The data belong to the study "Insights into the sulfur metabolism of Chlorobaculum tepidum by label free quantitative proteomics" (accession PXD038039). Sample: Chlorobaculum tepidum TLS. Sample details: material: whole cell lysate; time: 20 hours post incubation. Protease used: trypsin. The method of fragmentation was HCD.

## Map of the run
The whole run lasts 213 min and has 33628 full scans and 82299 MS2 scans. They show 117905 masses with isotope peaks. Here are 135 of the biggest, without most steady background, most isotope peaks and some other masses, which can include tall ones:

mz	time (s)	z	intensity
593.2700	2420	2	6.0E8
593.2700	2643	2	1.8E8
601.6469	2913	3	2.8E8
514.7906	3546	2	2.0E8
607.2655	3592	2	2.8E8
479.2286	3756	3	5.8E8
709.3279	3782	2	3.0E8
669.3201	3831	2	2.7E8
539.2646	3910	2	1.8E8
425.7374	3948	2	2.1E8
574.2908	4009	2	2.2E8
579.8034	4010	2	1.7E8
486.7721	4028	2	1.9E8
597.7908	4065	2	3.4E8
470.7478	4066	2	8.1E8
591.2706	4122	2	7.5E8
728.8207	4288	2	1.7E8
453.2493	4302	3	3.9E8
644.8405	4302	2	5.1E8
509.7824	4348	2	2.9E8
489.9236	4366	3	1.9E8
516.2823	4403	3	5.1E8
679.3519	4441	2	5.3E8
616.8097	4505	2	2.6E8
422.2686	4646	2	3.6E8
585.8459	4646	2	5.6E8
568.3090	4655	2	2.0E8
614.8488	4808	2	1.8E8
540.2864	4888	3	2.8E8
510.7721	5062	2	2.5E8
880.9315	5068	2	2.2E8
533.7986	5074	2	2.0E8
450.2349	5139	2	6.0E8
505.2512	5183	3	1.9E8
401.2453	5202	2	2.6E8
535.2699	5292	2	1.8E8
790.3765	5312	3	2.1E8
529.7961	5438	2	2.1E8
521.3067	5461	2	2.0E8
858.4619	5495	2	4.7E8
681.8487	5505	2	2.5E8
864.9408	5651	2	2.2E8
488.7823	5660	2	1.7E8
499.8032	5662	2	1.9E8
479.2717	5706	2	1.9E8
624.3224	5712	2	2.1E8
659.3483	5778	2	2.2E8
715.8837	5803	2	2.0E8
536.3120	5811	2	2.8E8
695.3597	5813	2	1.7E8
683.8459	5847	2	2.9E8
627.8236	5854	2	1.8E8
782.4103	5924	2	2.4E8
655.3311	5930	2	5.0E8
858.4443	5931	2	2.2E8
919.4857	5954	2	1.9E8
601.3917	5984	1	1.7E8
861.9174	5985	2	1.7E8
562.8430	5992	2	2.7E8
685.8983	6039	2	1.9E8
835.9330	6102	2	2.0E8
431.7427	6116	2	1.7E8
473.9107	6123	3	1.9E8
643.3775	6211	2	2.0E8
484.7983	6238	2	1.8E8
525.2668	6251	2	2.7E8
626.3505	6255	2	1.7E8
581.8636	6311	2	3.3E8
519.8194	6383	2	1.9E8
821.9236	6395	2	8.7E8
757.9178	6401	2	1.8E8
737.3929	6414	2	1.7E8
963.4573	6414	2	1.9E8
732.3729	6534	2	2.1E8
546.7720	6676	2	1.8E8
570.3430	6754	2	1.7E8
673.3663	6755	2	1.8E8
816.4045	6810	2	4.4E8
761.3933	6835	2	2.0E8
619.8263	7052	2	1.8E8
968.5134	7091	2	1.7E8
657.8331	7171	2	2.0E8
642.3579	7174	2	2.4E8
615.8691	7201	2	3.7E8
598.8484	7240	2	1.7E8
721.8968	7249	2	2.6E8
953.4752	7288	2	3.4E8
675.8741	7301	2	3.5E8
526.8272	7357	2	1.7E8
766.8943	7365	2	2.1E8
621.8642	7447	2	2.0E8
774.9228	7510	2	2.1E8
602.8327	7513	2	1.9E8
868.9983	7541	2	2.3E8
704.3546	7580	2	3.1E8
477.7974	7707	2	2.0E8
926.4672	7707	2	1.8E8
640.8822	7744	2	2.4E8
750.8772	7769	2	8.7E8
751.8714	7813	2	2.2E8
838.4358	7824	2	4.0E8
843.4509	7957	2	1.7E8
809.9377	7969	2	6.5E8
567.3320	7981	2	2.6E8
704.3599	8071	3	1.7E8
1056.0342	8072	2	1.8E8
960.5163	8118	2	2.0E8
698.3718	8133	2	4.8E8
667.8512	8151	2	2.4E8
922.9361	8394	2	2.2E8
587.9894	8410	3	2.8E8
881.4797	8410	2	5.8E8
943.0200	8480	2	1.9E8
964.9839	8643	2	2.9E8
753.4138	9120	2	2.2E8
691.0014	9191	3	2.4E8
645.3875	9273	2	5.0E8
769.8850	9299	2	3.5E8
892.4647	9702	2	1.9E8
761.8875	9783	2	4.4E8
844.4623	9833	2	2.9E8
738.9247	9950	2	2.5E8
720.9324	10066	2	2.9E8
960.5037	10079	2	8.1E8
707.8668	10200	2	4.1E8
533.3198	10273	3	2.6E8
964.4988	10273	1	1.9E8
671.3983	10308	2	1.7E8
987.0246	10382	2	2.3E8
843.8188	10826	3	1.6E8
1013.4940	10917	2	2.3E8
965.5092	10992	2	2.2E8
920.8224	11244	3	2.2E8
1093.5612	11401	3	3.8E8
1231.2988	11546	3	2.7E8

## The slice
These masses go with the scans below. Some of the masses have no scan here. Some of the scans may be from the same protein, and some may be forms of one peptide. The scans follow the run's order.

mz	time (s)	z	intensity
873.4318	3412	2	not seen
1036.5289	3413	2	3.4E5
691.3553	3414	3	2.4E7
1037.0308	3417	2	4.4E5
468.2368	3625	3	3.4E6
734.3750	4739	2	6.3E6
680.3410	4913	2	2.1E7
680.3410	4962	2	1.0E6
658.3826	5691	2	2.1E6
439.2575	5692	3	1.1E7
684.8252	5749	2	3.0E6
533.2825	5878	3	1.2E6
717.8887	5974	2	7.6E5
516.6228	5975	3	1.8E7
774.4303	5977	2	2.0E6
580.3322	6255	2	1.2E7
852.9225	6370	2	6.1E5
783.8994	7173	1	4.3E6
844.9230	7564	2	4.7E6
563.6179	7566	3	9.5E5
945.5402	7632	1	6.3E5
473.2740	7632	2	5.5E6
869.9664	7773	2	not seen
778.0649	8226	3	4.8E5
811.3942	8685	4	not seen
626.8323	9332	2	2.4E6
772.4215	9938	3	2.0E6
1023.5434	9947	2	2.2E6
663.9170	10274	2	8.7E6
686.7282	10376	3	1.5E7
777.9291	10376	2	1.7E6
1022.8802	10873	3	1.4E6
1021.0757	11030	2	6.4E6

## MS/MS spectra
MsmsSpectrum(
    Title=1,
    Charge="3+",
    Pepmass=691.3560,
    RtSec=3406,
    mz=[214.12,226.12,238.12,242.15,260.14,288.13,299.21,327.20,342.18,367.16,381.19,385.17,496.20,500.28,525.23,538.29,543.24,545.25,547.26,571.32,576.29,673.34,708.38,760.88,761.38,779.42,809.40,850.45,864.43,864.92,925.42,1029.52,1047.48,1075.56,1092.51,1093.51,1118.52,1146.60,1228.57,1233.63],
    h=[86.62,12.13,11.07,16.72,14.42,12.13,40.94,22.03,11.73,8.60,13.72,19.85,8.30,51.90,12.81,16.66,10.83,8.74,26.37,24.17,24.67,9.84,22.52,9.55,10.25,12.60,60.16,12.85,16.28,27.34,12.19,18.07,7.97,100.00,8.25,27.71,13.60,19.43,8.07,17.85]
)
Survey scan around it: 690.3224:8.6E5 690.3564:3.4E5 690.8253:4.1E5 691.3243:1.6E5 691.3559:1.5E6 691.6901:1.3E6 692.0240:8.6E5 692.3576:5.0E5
Best match: AAAIQPSAESAPQAAHAPQQK
Estimated confidence: almost certain, 99%
Assignments: 214.12: b3, 226.12: int QP, 242.15: int IQ, 299.21: a4, 327.20: b4, 385.17: int PSAE, 500.28: y4, 538.29: y10++, 543.24: int PSAESA, 571.32: y5, 576.29: int PQAAHA, 708.38: y6, 760.88: y15++, 761.38: y15++ isotope, 779.42: y7, 809.40: y16++, 850.45: y8, 864.43: y17-H2O++, 864.92: y17-NH3++, 1075.56: y10, 1146.60: y11, 1233.63: y12

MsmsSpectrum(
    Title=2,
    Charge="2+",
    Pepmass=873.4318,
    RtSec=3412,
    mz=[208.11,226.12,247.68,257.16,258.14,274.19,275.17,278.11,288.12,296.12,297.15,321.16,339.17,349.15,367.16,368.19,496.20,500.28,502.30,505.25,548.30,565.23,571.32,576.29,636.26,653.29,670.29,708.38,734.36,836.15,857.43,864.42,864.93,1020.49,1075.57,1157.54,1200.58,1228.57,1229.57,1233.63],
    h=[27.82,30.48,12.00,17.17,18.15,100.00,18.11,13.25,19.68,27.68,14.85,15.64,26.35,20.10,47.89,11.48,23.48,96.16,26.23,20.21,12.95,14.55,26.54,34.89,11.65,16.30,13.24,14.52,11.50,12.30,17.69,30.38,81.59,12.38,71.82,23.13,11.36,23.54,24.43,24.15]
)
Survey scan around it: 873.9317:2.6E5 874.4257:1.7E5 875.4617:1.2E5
Against scan 1, this peptide measures about 326.20 Da lighter. The peaks in common include that scan's y4, y5, y6, y10 and y12.
Best match: QPSAESAPQAAHAPQQK
Estimated confidence: highly likely, 90%
Assignments: 208.11: b2-H2O, 226.12: b2, 257.16: y2-H2O, 258.14: y2-NH3, 275.17: y2, 288.12: int SAE, 296.12: b3-NH3, 297.15: int APQ, 367.16: b4-NH3, 368.19: int APQA, 496.20: b5-NH3, 500.28: y4, 505.25: int PQAAH, 571.32: y5, 576.29: int PQAAHA, 653.29: b7-H2O, 708.38: y6, 864.42: prec-H2O++, 1075.57: y10, 1157.54: b12-H2O, 1228.57: b13-H2O, 1229.57: b13-H2O isotope, 1233.63: y12

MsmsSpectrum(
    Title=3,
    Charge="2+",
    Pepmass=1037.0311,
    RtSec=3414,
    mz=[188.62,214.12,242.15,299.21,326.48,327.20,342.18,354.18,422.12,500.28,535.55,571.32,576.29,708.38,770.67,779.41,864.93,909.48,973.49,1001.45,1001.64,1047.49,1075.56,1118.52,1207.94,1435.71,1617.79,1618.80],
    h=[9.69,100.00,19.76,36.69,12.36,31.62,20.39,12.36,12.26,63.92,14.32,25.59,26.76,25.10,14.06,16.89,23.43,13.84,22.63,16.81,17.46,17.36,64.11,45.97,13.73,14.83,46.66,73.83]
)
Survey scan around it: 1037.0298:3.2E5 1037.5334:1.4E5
Best match: AAAIQPSAESAPQAAHAPQQK with an M+1 precursor
Estimated confidence: highly likely, 90%
Assignments: 214.12: b3, 242.15: int IQ, 299.21: a4, 327.20: b4, 354.18: int PQQ, 500.28: y4, 571.32: y5, 576.29: int PQAAHA, 708.38: y6, 779.41: y7, 1075.56: y10, 1617.79: y16, 1618.80: y16 isotope

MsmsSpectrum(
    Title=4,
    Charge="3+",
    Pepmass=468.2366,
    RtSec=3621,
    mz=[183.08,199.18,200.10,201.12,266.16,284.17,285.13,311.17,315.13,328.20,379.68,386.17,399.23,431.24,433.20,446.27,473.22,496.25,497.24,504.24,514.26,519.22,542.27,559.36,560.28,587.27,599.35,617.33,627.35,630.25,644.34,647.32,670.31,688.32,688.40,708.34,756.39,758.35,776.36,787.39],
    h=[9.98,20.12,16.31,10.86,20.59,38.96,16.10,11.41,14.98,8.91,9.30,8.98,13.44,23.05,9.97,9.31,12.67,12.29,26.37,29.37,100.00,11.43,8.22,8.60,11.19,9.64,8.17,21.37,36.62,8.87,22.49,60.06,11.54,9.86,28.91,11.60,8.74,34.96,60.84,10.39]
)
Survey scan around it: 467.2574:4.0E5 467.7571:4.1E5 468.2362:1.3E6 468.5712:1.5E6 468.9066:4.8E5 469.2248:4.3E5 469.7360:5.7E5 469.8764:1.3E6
Best match: KAQADIESEFHK
Estimated confidence: almost certain, 99%
Assignments: 200.10: int AQ, 266.16: y2-H2O, 284.17: y2, 285.13: int FH, 311.17: b3-NH3, 315.13: int QAD, 328.20: b3, 379.68: y6-H2O++, 386.17: int AQAD, 399.23: b4, 431.24: y3, 496.25: b5-H2O, 497.24: b5-NH3, 514.26: b5, 542.27: y4-H2O, 560.28: y4, 599.35: a6, 627.35: b6, 647.32: y5, 756.39: b7, 758.35: y6-H2O, 776.36: y6

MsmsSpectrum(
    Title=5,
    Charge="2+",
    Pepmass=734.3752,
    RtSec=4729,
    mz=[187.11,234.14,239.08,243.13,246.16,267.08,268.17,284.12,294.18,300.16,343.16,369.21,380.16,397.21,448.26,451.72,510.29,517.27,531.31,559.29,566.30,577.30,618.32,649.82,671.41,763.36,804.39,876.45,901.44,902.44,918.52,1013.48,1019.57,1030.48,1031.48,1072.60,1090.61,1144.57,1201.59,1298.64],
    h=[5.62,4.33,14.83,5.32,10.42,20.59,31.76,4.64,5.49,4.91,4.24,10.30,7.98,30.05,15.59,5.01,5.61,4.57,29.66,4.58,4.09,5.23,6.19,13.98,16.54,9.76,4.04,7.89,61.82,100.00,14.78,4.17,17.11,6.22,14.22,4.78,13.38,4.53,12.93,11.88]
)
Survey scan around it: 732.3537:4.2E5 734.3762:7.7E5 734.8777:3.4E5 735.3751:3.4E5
Best match: AVPGLEPGETAAEAR
Estimated confidence: almost certain, 99%
Assignments: 246.16: y2, 268.17: b3, 284.12: int EPG, 300.16: int GLE, 343.16: int AAEA, 397.21: int PGLE, 517.27: y5, 618.32: y6, 804.39: y8, 901.44: y9, 1030.48: y10

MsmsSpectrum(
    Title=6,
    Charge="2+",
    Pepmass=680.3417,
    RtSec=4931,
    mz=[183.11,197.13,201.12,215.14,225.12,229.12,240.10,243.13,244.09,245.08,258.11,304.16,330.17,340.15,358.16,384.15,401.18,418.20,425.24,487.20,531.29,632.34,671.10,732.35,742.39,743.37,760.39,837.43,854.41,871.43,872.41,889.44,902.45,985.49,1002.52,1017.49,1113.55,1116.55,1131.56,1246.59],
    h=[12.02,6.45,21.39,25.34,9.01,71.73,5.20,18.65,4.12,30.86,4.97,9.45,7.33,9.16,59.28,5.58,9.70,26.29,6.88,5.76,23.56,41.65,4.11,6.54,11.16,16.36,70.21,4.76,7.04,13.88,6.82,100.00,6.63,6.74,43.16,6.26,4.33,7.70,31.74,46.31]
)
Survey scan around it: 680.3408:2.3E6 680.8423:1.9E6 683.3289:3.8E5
Best match: IDELEQTINER
Estimated confidence: almost certain, 99%
Assignments: 197.13: int TI-H2O, 201.12: a2, 215.14: int TI, 225.12: int EL-H2O, 229.12: b2, 240.10: int EQ-H2O, 243.13: int EL, 244.09: int NE, 245.08: int DE, 258.11: int EQ, 304.16: y2, 330.17: a3, 340.15: b3-H2O, 358.16: b3, 401.18: y3-NH3, 418.20: y3, 487.20: int DELE, 531.29: y4, 632.34: y5, 742.39: y6-H2O, 743.37: y6-NH3, 760.39: y6, 871.43: y7-H2O, 872.41: y7-NH3, 889.44: y7, 985.49: y8-NH3, 1002.52: y8, 1113.55: y9-H2O, 1131.56: y9, 1246.59: y10

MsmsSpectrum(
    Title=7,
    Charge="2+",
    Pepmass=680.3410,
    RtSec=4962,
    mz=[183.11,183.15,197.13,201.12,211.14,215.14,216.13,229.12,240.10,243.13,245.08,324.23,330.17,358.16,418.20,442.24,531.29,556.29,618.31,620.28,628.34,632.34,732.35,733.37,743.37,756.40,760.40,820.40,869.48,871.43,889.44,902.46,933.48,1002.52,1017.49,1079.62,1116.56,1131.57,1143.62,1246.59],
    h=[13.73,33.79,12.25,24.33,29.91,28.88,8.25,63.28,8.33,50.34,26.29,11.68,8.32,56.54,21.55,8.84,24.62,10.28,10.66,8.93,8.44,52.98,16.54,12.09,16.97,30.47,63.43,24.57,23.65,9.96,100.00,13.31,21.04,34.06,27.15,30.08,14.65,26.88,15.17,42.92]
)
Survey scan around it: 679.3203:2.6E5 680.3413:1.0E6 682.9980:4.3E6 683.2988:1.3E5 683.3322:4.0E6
Same precursor as scan 6. Recurring here: that scan's y3, y4, y5, y6, y7, y8, y9 and y10.
Best match: IDELEQTINER
Estimated confidence: almost certain, 99%
Assignments: 197.13: int TI-H2O, 201.12: a2, 215.14: int TI, 229.12: b2, 243.13: int EL, 245.08: int DE, 330.17: a3, 358.16: b3, 418.20: y3, 531.29: y4, 632.34: y5, 743.37: y6-NH3, 760.40: y6, 871.43: y7-H2O, 889.44: y7, 1002.52: y8, 1131.57: y9, 1246.59: y10

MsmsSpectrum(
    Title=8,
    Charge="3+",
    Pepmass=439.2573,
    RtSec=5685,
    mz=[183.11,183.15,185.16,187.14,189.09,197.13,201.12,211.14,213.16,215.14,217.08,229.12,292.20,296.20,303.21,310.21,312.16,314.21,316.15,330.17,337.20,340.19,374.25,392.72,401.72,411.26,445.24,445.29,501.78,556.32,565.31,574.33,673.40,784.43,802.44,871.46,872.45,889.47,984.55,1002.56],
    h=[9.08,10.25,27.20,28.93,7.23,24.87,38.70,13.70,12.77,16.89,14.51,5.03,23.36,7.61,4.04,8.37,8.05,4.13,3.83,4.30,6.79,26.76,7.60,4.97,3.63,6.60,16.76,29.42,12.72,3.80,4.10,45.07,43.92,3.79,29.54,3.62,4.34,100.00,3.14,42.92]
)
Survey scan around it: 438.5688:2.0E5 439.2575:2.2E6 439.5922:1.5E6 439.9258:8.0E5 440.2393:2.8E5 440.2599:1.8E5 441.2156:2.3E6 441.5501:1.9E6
Best match: ITVLSEVEAAKR
Estimated confidence: almost certain, 99%
Assignments: 183.11: int TV-H2O, 185.16: int VL-CO, 187.14: a2, 189.09: int SE-CO, 197.13: b2-H2O, 201.12: int TV, 213.16: int VL, 215.14: b2, 217.08: int SE, 229.12: int EV, 296.20: b3-H2O, 303.21: y2, 312.16: int LSE-H2O, 314.21: b3, 316.15: int SEV, 330.17: int LSE, 337.20: y6++, 374.25: y3, 392.72: y7-H2O++, 401.72: y7++, 445.24: y8++, 445.29: y4, 501.78: y9++, 556.32: y5-H2O, 574.33: y5, 673.40: y6, 784.43: y7-H2O, 802.44: y7, 872.45: y8-NH3, 889.47: y8, 984.55: y9-H2O, 1002.56: y9

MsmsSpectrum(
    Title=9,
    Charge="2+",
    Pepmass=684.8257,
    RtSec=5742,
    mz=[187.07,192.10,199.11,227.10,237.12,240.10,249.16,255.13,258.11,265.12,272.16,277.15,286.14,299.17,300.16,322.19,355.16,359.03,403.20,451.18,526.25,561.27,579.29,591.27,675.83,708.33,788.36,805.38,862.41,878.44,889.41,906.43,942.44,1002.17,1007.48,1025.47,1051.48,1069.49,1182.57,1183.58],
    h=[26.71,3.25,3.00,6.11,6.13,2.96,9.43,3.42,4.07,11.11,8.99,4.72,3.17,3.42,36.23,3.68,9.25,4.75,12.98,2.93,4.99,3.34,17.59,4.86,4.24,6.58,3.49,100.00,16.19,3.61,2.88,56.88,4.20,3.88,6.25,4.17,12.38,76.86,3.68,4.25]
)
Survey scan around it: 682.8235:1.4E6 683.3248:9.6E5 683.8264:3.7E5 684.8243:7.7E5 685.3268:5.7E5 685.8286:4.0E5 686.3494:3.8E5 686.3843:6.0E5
Best match: DAIYTPEQFER
Estimated confidence: almost certain, 99%
Assignments: 187.07: b2, 199.11: int TP, 227.10: int PE, 237.12: int YT-CO, 240.10: int EQ-H2O, 249.16: int IY-CO, 258.11: int EQ, 265.12: int YT, 272.16: a3, 277.15: int IY, 300.16: b3, 355.16: int PEQ, 403.20: y6++, 526.25: y8-H2O++, 561.27: y4-H2O, 579.29: y4, 708.33: y5, 788.36: y6-NH3, 805.38: y6, 889.41: y7-NH3, 906.43: y7, 1051.48: y8-H2O, 1069.49: y8, 1182.57: y9, 1183.58: y9 isotope

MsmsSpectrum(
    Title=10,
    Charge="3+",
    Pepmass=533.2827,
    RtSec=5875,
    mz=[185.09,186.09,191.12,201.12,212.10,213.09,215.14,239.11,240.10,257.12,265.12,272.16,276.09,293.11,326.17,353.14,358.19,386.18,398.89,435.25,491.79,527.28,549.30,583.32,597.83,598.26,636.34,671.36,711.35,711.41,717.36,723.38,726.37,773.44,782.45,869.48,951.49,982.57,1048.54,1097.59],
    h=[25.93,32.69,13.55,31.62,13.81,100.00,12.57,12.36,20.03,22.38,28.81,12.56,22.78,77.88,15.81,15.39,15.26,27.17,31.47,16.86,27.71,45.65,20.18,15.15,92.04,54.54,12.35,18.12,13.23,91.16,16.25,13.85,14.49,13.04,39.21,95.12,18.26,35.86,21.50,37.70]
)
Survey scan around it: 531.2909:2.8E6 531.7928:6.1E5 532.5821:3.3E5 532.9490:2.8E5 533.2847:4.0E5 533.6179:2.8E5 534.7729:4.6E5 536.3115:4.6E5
Best match: QGAFPDLSAPRPVDK
Estimated confidence: almost certain, 99%
Assignments: 185.09: int PD-CO, 186.09: b2, 201.12: int LS, 213.09: int PD, 239.11: b3-H2O, 240.10: b3-NH3, 257.12: b3, 272.16: int LSA, 326.17: int PDL, 386.18: b4-H2O, 435.25: y8++, 491.79: y9++, 527.28: prec-H2O+++, 549.30: y10++, 597.83: y11++, 598.26: b6-H2O, 671.36: y12++, 711.35: b7-H2O, 711.41: y6, 717.36: b14-H2O++, 726.37: b14++, 782.45: y7, 869.48: y8, 982.57: y9, 1097.59: y10

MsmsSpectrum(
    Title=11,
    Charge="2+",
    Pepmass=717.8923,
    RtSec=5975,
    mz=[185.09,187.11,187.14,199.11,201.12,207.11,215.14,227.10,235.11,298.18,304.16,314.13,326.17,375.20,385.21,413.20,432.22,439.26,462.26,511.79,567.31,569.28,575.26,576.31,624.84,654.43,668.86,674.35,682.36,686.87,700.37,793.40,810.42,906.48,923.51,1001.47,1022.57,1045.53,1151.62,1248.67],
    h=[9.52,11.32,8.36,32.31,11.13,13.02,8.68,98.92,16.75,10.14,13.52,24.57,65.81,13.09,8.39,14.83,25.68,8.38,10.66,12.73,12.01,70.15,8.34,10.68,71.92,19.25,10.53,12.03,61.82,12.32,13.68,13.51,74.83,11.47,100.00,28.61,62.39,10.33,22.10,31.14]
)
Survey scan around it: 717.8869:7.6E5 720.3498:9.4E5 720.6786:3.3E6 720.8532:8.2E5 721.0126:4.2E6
Best match: VSPEVLQLHQER
Estimated confidence: highly likely, 90%
Assignments: 185.09: int SP, 187.11: b2, 199.11: int PE-CO, 227.10: int PE, 304.16: y2, 314.13: int SPE, 326.17: int PEV, 385.21: a4, 413.20: b4, 432.22: y3, 439.26: int PEVL, 462.26: y7++, 511.79: y8++, 567.31: int PEVLQ, 569.28: y4, 576.31: y9++, 624.84: y10++, 682.36: y5, 793.40: y6-NH3, 810.42: y6, 906.48: y7-NH3, 923.51: y7, 1022.57: y8, 1151.62: y9, 1248.67: y10

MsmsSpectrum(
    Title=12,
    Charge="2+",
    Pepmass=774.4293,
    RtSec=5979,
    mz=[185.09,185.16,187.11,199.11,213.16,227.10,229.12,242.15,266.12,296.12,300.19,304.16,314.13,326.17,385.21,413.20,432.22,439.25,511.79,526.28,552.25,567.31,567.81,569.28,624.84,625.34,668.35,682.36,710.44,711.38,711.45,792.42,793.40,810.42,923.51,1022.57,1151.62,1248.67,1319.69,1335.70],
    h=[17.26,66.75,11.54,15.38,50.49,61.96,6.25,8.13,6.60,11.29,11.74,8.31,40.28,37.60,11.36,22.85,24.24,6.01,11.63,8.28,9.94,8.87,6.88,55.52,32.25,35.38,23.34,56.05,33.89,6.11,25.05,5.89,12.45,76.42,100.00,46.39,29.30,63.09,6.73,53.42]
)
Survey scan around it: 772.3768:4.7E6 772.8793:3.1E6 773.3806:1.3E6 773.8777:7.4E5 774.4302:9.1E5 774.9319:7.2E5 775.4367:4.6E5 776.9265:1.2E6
Compared with scan 11, the neutral mass is about 113.07 Da heavier. The peaks in common include that scan's y5, y6, y7, y8, y8++, y9, y10 and y10++. Shifted by that mass: scan 11's b4 to 526.28 (b5 here).
Best match: IVSPEVLQLHQER
Estimated confidence: almost certain, 99%
Assignments: 185.09: int SP, 185.16: a2, 187.11: int VS, 199.11: int PE-CO, 213.16: b2, 227.10: int PE, 229.12: int EV, 242.15: int LQ, 266.12: int HQ, 296.12: int SPE-H2O, 300.19: b3, 304.16: y2, 314.13: int SPE, 326.17: int PEV, 413.20: int VSPE, 432.22: y3, 439.25: int PEVL, 511.79: y8++, 526.28: b5, 552.25: y4-NH3, 567.31: y9-H2O++, 569.28: y4, 624.84: y10++, 625.34: y10++ isotope, 668.35: y11++, 682.36: y5, 792.42: y6-H2O, 793.40: y6-NH3, 810.42: y6, 923.51: y7, 1022.57: y8, 1151.62: y9, 1248.67: y10, 1335.70: y11

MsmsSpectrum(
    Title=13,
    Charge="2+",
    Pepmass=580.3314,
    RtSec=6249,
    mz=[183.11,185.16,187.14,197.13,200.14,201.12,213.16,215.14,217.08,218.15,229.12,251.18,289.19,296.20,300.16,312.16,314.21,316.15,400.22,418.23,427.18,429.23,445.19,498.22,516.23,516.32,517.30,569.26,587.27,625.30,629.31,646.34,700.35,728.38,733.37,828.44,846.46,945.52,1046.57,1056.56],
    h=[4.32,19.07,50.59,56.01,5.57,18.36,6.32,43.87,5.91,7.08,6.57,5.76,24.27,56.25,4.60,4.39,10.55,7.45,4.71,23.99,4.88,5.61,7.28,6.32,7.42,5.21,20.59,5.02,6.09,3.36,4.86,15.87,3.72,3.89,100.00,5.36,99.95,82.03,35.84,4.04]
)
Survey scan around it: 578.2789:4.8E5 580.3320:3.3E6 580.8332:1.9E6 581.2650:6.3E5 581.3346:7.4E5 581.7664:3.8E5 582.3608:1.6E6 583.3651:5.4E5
Against scan 8, the neutral mass is about 156.10 Da lighter. The peaks in common include scan 8's b2 and b3. Moved by the same mass: scan 8's y3 to 218.15 (y2 here), y4 to 289.19 (y3 here), y5 to 418.23 (y4 here), y6 to 517.30 (y5 here), y7 to 646.34 (y6 here).
Best match: ITVLSEVEAAK
Estimated confidence: almost certain, 99%
Assignments: 185.16: int VL-CO, 187.14: a2, 197.13: b2-H2O, 200.14: y2-H2O, 201.12: y2-NH3, 213.16: int VL, 215.14: b2, 217.08: int SE, 218.15: y2, 229.12: int EV, 289.19: y3, 296.20: b3-H2O, 300.16: int VEA, 314.21: b3, 316.15: int SEV, 400.22: y4-H2O, 418.23: y4, 429.23: int VLSE, 445.19: int SEVE, 517.30: y5, 629.31: y6-NH3, 646.34: y6, 733.37: y7, 828.44: y8-H2O, 846.46: y8, 945.52: y9, 1046.57: y10

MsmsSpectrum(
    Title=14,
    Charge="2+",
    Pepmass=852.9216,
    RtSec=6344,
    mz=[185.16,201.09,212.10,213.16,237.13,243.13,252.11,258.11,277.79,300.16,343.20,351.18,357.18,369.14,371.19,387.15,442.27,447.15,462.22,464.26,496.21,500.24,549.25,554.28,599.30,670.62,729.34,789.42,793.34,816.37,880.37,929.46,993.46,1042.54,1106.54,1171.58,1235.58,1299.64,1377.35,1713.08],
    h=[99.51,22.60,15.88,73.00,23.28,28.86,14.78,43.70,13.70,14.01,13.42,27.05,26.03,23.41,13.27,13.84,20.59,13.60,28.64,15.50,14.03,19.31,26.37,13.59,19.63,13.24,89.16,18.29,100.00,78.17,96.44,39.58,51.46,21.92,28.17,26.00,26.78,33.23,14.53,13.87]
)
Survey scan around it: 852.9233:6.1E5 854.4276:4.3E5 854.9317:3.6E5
Best match: VLEGAELLSPM[Oxidation]SDAEK
Estimated confidence: almost certain, 99%
Assignments: 185.16: a2, 201.09: int AE, 213.16: b2, 243.13: int LE, 258.11: int EGA, 300.16: int LEG, 371.19: int LEGA, 387.15: int EGAE, 447.15: int PM[Oxidation]SD, 462.22: y4, 549.25: y5, 599.30: b6, 729.34: y7-CH4SO, 793.34: y7, 816.37: y8-CH4SO, 880.37: y8, 929.46: y9-CH4SO, 993.46: y9, 1042.54: y10-CH4SO, 1106.54: y10, 1171.58: y11-CH4SO, 1235.58: y11, 1299.64: y13-CH4SO

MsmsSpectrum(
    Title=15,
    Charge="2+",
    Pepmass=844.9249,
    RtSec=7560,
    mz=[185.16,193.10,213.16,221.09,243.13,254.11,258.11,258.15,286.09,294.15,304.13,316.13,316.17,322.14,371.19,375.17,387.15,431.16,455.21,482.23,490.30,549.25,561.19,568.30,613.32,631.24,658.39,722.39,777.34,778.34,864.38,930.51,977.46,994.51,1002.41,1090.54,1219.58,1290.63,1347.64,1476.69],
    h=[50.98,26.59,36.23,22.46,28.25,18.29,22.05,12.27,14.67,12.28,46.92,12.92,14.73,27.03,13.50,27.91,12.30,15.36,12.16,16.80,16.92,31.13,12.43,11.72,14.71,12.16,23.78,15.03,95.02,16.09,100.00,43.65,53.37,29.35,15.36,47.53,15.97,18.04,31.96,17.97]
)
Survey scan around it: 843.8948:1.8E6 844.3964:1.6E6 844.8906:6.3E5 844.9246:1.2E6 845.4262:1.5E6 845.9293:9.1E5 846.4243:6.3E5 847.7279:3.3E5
Compared with scan 14, this peptide measures about 15.99 Da lighter. Recurring here: scan 14's b2 and y5. Moved by the same mass: scan 14's y7 to 777.34, y8 to 864.38, y9 to 977.46, y10 to 1090.54, y11 to 1219.58.
Best match: VLEGAELLSPMSDAEK
Estimated confidence: almost certain, 99%
Assignments: 185.16: a2, 213.16: b2, 243.13: int LE, 258.11: int EGA, 258.15: y2-H2O, 316.13: int SPM, 371.19: int LEGA, 387.15: int EGAE, 431.16: int PMSD, 549.25: y5, 631.24: int PMSDAE, 777.34: y7, 864.38: y8, 977.46: y9, 1090.54: y10, 1219.58: y11, 1290.63: y12, 1347.64: y13, 1476.69: y14

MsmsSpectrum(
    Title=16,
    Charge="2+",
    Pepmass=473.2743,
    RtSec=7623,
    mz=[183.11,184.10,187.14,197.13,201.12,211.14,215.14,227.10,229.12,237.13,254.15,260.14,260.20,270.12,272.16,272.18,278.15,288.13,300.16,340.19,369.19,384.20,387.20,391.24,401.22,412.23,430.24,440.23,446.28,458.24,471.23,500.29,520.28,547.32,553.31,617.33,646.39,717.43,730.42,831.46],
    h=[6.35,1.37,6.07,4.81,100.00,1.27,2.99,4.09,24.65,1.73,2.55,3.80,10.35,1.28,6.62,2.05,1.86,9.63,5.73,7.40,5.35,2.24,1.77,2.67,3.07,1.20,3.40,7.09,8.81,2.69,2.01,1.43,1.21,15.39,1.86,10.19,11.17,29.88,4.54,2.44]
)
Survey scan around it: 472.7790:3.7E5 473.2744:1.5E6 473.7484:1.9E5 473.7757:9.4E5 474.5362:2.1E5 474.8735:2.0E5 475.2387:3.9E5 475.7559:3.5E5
Best match: DLAVTWLK
Estimated confidence: almost certain, 99%
Assignments: 201.12: a2, 229.12: b2, 260.14: int TW-CO, 260.20: y2, 270.12: int TW-H2O, 272.16: a3, 288.13: int TW, 300.16: b3, 369.19: int VTW-H2O, 387.20: int VTW, 401.22: int TWL, 446.28: y3, 458.24: int AVTW, 500.29: int VTWL, 547.32: y4, 646.39: y5, 717.43: y6

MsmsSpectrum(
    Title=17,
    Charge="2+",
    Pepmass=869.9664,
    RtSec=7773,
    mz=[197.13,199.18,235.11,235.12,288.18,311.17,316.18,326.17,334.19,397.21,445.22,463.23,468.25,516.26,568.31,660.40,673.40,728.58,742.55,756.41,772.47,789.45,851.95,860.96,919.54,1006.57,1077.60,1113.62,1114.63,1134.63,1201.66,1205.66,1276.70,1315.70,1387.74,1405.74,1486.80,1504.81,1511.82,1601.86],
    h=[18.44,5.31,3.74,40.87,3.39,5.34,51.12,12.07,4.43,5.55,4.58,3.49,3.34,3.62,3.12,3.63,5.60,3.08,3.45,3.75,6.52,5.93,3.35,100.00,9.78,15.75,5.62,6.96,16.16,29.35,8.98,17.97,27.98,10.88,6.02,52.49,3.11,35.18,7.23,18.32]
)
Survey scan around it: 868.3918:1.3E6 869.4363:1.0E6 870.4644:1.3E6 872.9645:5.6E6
Best match: HPVEAAGASFVTGIVAGR
Estimated confidence: almost certain, 99%
Assignments: 197.13: int PV, 235.11: int SF, 235.12: b2, 316.18: b3-H2O, 326.17: int PVE, 334.19: b3, 397.21: int PVEA, 445.22: b4-H2O, 463.23: b4, 468.25: int PVEAA, 516.26: b5-H2O, 673.40: y7, 772.47: y8, 860.96: prec-H2O++, 919.54: y9, 1006.57: y10, 1077.60: y11, 1134.63: y12, 1205.66: y13, 1276.70: y14, 1387.74: y15-H2O, 1405.74: y15, 1486.80: y16-H2O, 1504.81: y16, 1601.86: y17

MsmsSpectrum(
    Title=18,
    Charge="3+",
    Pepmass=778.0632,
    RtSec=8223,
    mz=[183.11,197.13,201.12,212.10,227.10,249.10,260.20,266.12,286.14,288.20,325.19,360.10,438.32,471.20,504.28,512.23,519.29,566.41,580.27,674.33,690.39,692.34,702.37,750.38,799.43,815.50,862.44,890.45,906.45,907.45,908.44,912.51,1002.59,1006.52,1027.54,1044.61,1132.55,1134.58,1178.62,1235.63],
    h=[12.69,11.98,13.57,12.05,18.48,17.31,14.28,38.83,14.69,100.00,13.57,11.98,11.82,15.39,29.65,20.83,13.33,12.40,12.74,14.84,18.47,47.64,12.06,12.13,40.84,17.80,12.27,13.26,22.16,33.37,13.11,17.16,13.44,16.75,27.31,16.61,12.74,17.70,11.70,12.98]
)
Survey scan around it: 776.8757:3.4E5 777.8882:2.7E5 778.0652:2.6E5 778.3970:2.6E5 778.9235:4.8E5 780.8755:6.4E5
Best match: HQPDTLPPPVQWNAM[Oxidation]ETLLK with an M+1 precursor
Estimated confidence: about even, 40%
Could also be: HQPDTLPPPVQWN[Deamidated]AM[Oxidation]ETLLK (less likely, 10%); anything else (about even, 50%)
Assignments for the leading candidate: 249.10: b2-NH3, 260.20: y2, 266.12: b2, 674.33: b6-H2O, 692.34: b6

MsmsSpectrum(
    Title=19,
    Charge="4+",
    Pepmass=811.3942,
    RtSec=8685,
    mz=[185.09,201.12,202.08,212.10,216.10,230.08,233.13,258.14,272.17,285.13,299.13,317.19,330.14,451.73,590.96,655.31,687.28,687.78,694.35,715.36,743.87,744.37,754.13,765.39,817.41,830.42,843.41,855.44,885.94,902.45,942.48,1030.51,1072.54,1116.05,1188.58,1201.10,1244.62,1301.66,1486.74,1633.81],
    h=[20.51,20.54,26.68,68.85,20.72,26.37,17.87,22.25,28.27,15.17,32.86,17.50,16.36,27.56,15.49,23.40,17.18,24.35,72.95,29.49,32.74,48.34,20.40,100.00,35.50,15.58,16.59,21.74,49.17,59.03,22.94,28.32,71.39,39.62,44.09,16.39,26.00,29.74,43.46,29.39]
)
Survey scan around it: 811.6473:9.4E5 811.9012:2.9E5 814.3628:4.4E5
Best match: NDPNSGAVSGLSPYLHFGQLSAQHATFEAAR
Estimated confidence: almost certain, 99%
Assignments: 185.09: int SP, 201.12: int LS, 202.08: a2, 212.10: int PN, 216.10: int SGA, 230.08: b2, 258.14: int AVS, 285.13: int HF, 299.13: a3, 317.19: y3, 330.14: int NSGA, 451.73: y8++, 590.96: y16+++, 694.35: y6, 715.36: y13++, 743.87: y14++, 744.37: y20+++, 754.13: y29++++, 765.39: y7, 817.41: y15++, 885.94: y16++, 902.45: y8, 942.48: y17++, 1030.51: y9, 1072.54: y19++, 1116.05: y20++, 1188.58: y11, 1201.10: y22++, 1244.62: y23++, 1301.66: y12, 1486.74: y14, 1633.81: y15

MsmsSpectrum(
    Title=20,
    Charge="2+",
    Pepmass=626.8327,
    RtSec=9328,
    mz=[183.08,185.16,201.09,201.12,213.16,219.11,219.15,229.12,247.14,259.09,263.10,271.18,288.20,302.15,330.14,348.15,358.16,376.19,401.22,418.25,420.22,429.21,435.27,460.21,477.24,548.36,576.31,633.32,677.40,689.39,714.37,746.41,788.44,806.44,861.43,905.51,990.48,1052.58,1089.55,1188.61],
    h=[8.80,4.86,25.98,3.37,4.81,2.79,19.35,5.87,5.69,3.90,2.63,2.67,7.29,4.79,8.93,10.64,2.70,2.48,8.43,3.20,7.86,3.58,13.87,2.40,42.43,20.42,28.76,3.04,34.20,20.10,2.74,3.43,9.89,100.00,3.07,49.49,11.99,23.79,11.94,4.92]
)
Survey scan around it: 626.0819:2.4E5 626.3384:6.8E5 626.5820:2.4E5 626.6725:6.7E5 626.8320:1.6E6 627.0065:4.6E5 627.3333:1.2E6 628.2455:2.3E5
Best match: EAFVEELFIR
Estimated confidence: almost certain, 99%
Assignments: 183.08: b2-H2O, 201.09: b2, 201.12: int VE-CO, 219.11: int AF, 219.15: int FV-CO, 229.12: int VE, 247.14: int FV, 259.09: int EE, 271.18: y2-NH3, 288.20: y2, 330.14: b3-H2O, 348.15: b3, 358.16: int VEE, 418.25: y3-NH3, 429.21: b4-H2O, 435.27: y3, 548.36: y4, 677.40: y5, 806.44: y6, 905.51: y7, 1052.58: y8
Likely interfering peptide: FDIKEIDEVVLVGGSTR, charge 3, m/z 626.34; its peaks: 263.10: b2, 376.19: b3, 420.22: y4, 477.24: y5, 576.31: y6, 633.32: b5, 689.39: y7, 746.41: b6, 861.43: b7, 990.48: b8, 1089.55: b9, 1188.61: b10

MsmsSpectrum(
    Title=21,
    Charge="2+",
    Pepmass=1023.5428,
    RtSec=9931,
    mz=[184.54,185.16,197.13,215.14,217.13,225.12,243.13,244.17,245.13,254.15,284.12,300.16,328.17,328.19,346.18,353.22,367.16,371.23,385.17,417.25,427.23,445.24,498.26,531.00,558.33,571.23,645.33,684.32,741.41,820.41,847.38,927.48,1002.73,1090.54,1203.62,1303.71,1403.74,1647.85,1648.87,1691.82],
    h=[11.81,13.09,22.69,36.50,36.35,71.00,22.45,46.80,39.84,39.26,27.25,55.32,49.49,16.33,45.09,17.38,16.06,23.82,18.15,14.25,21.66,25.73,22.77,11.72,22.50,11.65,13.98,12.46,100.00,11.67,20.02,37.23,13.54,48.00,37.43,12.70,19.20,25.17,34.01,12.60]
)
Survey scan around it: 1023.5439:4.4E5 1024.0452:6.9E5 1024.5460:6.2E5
Best match: ELGVPFTVLYGEPGETLPK
Estimated confidence: almost certain, 99%
Assignments: 197.13: int VP, 215.14: a2, 217.13: int PF-CO, 225.12: b2-H2O, 243.13: b2, 244.17: y2, 245.13: int PF, 254.15: int GVP, 284.12: int GEP, 300.16: b3, 328.17: int PFT-H2O, 346.18: int PFT, 385.17: int PGET, 445.24: int VPFT, 498.26: int PGETL, 558.33: int PFTVL, 741.41: y7, 927.48: y9, 1090.54: y10, 1203.62: y11, 1403.74: y13, 1647.85: y15, 1648.87: y15 isotope

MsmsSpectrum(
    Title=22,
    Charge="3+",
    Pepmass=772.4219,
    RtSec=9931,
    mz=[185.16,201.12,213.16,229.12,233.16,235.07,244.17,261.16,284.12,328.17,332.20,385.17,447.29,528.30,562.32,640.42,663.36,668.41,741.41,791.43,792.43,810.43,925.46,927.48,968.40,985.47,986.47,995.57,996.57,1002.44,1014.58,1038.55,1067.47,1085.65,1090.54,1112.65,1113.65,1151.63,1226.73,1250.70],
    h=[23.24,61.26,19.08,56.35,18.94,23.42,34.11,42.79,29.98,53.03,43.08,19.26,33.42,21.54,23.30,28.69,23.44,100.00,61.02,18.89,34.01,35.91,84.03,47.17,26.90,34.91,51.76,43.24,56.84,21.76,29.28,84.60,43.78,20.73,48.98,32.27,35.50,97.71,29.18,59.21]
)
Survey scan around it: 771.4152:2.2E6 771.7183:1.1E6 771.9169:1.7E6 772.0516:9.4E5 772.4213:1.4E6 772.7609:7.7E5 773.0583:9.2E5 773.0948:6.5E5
Compared with scan 21, this peptide measures about 269.17 Da heavier. Recurring here: scan 21's y2, y7, y9 and y10.
Best match: LRELGVPFTVLYGEPGETLPK
Estimated confidence: highly likely, 90%
Assignments: 244.17: y2, 284.12: int GEP, 385.17: int PGET, 640.42: a6, 668.41: b6, 741.41: y7, 927.48: y9, 995.57: b9-H2O, 1090.54: y10, 1112.65: b10, 1113.65: b10 isotope

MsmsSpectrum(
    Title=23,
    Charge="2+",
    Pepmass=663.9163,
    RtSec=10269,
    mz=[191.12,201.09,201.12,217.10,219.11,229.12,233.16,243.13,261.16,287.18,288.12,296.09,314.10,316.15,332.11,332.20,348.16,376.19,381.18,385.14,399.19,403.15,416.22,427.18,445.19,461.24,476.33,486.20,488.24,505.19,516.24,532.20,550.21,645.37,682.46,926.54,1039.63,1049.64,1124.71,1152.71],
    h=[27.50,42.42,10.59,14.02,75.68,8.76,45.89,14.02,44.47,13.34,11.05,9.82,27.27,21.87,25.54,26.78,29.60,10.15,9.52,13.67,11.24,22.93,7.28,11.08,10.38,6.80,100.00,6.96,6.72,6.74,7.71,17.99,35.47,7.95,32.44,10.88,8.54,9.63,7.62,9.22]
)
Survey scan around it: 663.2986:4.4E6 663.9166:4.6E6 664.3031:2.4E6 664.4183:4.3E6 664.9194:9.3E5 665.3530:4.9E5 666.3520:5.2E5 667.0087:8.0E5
Best match: no confident match

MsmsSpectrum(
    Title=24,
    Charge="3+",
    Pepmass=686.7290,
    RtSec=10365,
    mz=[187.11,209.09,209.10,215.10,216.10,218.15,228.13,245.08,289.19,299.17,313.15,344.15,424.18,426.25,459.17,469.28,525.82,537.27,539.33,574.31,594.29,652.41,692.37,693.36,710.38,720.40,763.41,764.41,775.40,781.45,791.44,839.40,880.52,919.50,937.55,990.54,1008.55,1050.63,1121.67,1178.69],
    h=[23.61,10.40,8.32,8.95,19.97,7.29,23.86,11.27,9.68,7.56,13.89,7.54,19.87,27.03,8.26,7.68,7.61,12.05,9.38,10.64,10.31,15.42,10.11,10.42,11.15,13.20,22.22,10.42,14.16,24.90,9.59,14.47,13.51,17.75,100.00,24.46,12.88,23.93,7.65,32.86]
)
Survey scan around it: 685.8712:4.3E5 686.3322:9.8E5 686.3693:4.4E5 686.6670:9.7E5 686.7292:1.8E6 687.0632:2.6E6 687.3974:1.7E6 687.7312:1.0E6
Best match: QPSQIGVAVGAIGVELLHAAK
Estimated confidence: almost certain, 99%
Assignments: 209.09: b2-NH3, 209.10: int HA, 216.10: int SQ, 218.15: y2, 228.13: int GVA, 289.19: y3, 299.17: int QIG, 313.15: b3, 424.18: b4-NH3, 426.25: y4, 469.28: y9++, 525.82: y10++, 537.27: b5-NH3, 539.33: y5, 594.29: b6-NH3, 652.41: y6, 692.37: b7-H2O, 693.36: b7-NH3, 710.38: b7, 763.41: b8-H2O, 781.45: y7, 880.52: y8, 919.50: b10-H2O, 937.55: y9, 990.54: b11-H2O, 1008.55: b11, 1050.63: y10, 1121.67: y11, 1178.69: y12

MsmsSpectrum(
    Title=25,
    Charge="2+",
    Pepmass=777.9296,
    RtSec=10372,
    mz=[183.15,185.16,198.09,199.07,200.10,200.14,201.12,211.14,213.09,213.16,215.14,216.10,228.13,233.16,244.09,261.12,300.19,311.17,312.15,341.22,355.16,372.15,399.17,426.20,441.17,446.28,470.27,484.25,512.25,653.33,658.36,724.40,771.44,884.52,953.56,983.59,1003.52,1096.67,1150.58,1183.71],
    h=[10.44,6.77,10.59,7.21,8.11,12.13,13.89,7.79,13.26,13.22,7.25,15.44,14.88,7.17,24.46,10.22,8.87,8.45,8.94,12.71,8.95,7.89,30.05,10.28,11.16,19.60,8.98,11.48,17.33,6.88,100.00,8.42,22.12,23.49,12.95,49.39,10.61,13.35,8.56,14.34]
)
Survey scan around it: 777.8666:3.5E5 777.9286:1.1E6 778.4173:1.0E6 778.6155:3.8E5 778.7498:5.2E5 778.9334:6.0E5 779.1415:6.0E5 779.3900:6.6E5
Best match: DGAQSIVIIPDWLK
Estimated confidence: almost certain, 99%
Assignments: 183.15: int IP-CO, 185.16: int IV-CO, 200.10: int AQ, 201.12: int SI, 211.14: int IP, 213.09: int PD, 213.16: int IV, 216.10: a3, 244.09: b3, 300.19: int SIV, 372.15: b4, 399.17: int PDW, 441.17: b5-H2O, 446.28: y3, 512.25: int IPDW, 653.33: b7-H2O, 658.36: y5, 771.44: y6, 884.52: y7, 983.59: y8, 1096.67: y9, 1183.71: y10

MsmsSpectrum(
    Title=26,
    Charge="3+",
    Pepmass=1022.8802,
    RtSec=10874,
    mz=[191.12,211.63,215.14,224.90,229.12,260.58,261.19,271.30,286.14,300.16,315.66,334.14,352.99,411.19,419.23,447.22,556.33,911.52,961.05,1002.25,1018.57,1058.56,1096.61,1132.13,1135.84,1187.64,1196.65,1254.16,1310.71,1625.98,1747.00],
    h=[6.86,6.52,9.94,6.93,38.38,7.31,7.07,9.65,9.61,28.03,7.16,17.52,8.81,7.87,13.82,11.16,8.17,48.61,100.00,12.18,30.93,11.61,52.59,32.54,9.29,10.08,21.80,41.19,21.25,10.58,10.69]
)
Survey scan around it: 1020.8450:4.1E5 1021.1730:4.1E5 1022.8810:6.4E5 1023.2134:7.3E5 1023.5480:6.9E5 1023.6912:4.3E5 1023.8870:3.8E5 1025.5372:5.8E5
Best match: IDAFIDEAGVDVPGINLLRPIPGTGVFDR
Estimated confidence: highly likely, 90%
Assignments: 229.12: b2, 300.16: b3, 334.14: int DAF, 419.23: a4, 447.22: b4, 911.52: y17++, 961.05: y18++, 1018.57: y19++, 1058.56: y10, 1096.61: y21++, 1132.13: y22++, 1187.64: y23-H2O++, 1196.65: y23++, 1254.16: y24++, 1310.71: y25++

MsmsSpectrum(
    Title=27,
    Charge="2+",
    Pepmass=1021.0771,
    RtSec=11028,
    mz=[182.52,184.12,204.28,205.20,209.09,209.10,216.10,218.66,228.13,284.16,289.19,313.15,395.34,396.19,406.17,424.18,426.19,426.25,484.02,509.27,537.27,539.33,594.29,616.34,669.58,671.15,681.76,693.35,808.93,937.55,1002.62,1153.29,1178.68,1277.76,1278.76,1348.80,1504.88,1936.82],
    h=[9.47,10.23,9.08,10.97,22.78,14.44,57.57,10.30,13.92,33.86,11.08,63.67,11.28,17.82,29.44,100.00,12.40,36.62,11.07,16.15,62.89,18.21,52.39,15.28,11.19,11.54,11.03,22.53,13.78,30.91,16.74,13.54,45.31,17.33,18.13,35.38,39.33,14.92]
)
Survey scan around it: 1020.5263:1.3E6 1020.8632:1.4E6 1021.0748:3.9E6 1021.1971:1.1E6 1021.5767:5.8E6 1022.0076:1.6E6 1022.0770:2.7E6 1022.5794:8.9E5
Compared with scan 24, the neutral mass is about 17.03 Da lighter. Shared peaks include scan 24's y3, y4, y5, y9 and y12. Shifted by that mass: scan 24's b7 to 693.35.
Best match: [Gln->pyro-Glu]-QPSQIGVAVGAIGVELLHAAK
Estimated confidence: almost certain, 99%
Assignments: 209.09: b2, 209.10: int HA, 216.10: int SQ, 228.13: int GVA, 289.19: y3, 313.15: int PSQ, 396.19: a4, 406.17: b4-H2O, 424.18: b4, 426.25: y4, 509.27: a5, 537.27: b5, 539.33: y5, 594.29: b6, 693.35: b7, 937.55: y9, 1178.68: y12, 1277.76: y13, 1278.76: y13 isotope, 1348.80: y14, 1504.88: y16

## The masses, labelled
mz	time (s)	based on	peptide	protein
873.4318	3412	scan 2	QPSAESAPQAAHAPQQK	DUF3618 domain-containing protein (Q8KBL7)
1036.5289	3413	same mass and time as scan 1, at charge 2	AAAIQPSAESAPQAAHAPQQK	DUF3618 domain-containing protein (Q8KBL7)
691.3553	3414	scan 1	AAAIQPSAESAPQAAHAPQQK	DUF3618 domain-containing protein (Q8KBL7)
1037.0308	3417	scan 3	AAAIQPSAESAPQAAHAPQQK with an M+1 precursor	DUF3618 domain-containing protein (Q8KBL7)
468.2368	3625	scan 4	KAQADIESEFHK	tatA
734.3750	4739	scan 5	AVPGLEPGETAAEAR	phr
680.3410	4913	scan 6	IDELEQTINER	DUF3618 domain-containing protein (Q8KBL7)
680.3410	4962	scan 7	IDELEQTINER	DUF3618 domain-containing protein (Q8KBL7)
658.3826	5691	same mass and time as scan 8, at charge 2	ITVLSEVEAAKR	csmX
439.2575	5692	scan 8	ITVLSEVEAAKR	csmX
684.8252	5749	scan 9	DAIYTPEQFER	phr
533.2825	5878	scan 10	QGAFPDLSAPRPVDK	Bche/P-methylase family protein (Q8KCC1)
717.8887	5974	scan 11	VSPEVLQLHQER	csmX
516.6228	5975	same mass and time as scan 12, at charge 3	IVSPEVLQLHQER	csmX
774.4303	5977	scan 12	IVSPEVLQLHQER	csmX
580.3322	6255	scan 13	ITVLSEVEAAK	csmX
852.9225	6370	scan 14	VLEGAELLSPM[Oxidation]SDAEK	csmX
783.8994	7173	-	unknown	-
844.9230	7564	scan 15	VLEGAELLSPMSDAEK	csmX
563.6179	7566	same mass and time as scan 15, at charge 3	VLEGAELLSPMSDAEK	csmX
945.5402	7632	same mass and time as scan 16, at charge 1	DLAVTWLK	DUF3618 domain-containing protein (Q8KBL7)
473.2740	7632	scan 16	DLAVTWLK	DUF3618 domain-containing protein (Q8KBL7)
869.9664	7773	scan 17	HPVEAAGASFVTGIVAGR	DUF3618 domain-containing protein (Q8KBL7)
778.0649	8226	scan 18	HQPDTLPPPVQWNAM[Oxidation]ETLLK with an M+1 precursor (only a guess)	phr, if the peptide is right
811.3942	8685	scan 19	NDPNSGAVSGLSPYLHFGQLSAQHATFEAAR	phr
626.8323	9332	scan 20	EAFVEELFIR	phr
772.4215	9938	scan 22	LRELGVPFTVLYGEPGETLPK	phr
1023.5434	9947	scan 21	ELGVPFTVLYGEPGETLPK	phr
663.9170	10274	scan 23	unknown	-
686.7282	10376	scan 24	QPSQIGVAVGAIGVELLHAAK	DUF3618 domain-containing protein (Q8KBL7)
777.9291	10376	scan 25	DGAQSIVIIPDWLK	lspA
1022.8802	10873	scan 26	IDAFIDEAGVDVPGINLLRPIPGTGVFDR	Bche/P-methylase family protein (Q8KCC1)
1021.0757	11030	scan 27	[Gln->pyro-Glu]-QPSQIGVAVGAIGVELLHAAK	DUF3618 domain-containing protein (Q8KBL7)

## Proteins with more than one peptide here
- Scans 1, 2, 3, 6, 7, 16, 17, 24 and 27: 6 peptides of DUF3618 domain-containing protein (CT1769, Q8KBL7). These scans cover residues 15-25, 53-70 and 82-131 of its 139 residues.
- Scans 5, 9, 19, 20, 21 and 22: 6 peptides of Deoxyribodipyrimidine photo-lyase (phr, Q8KF21). These scans cover residues 87-107, 215-229, 246-276, 285-294 and 331-341 of its 459 residues. Scan 18 may belong here too.
- Scans 8, 11, 12, 13, 14 and 15: 5 peptides of Chlorosome envelope protein X (csmX, Q8KEN5). These scans cover residues 46-61, 87-98 and 204-216 of its 221 residues.
- Scans 10 and 26: 2 peptides of Bche/P-methylase family protein (CT1502, Q8KCC1). These scans cover residues 123-137 and 309-337 of its 434 residues.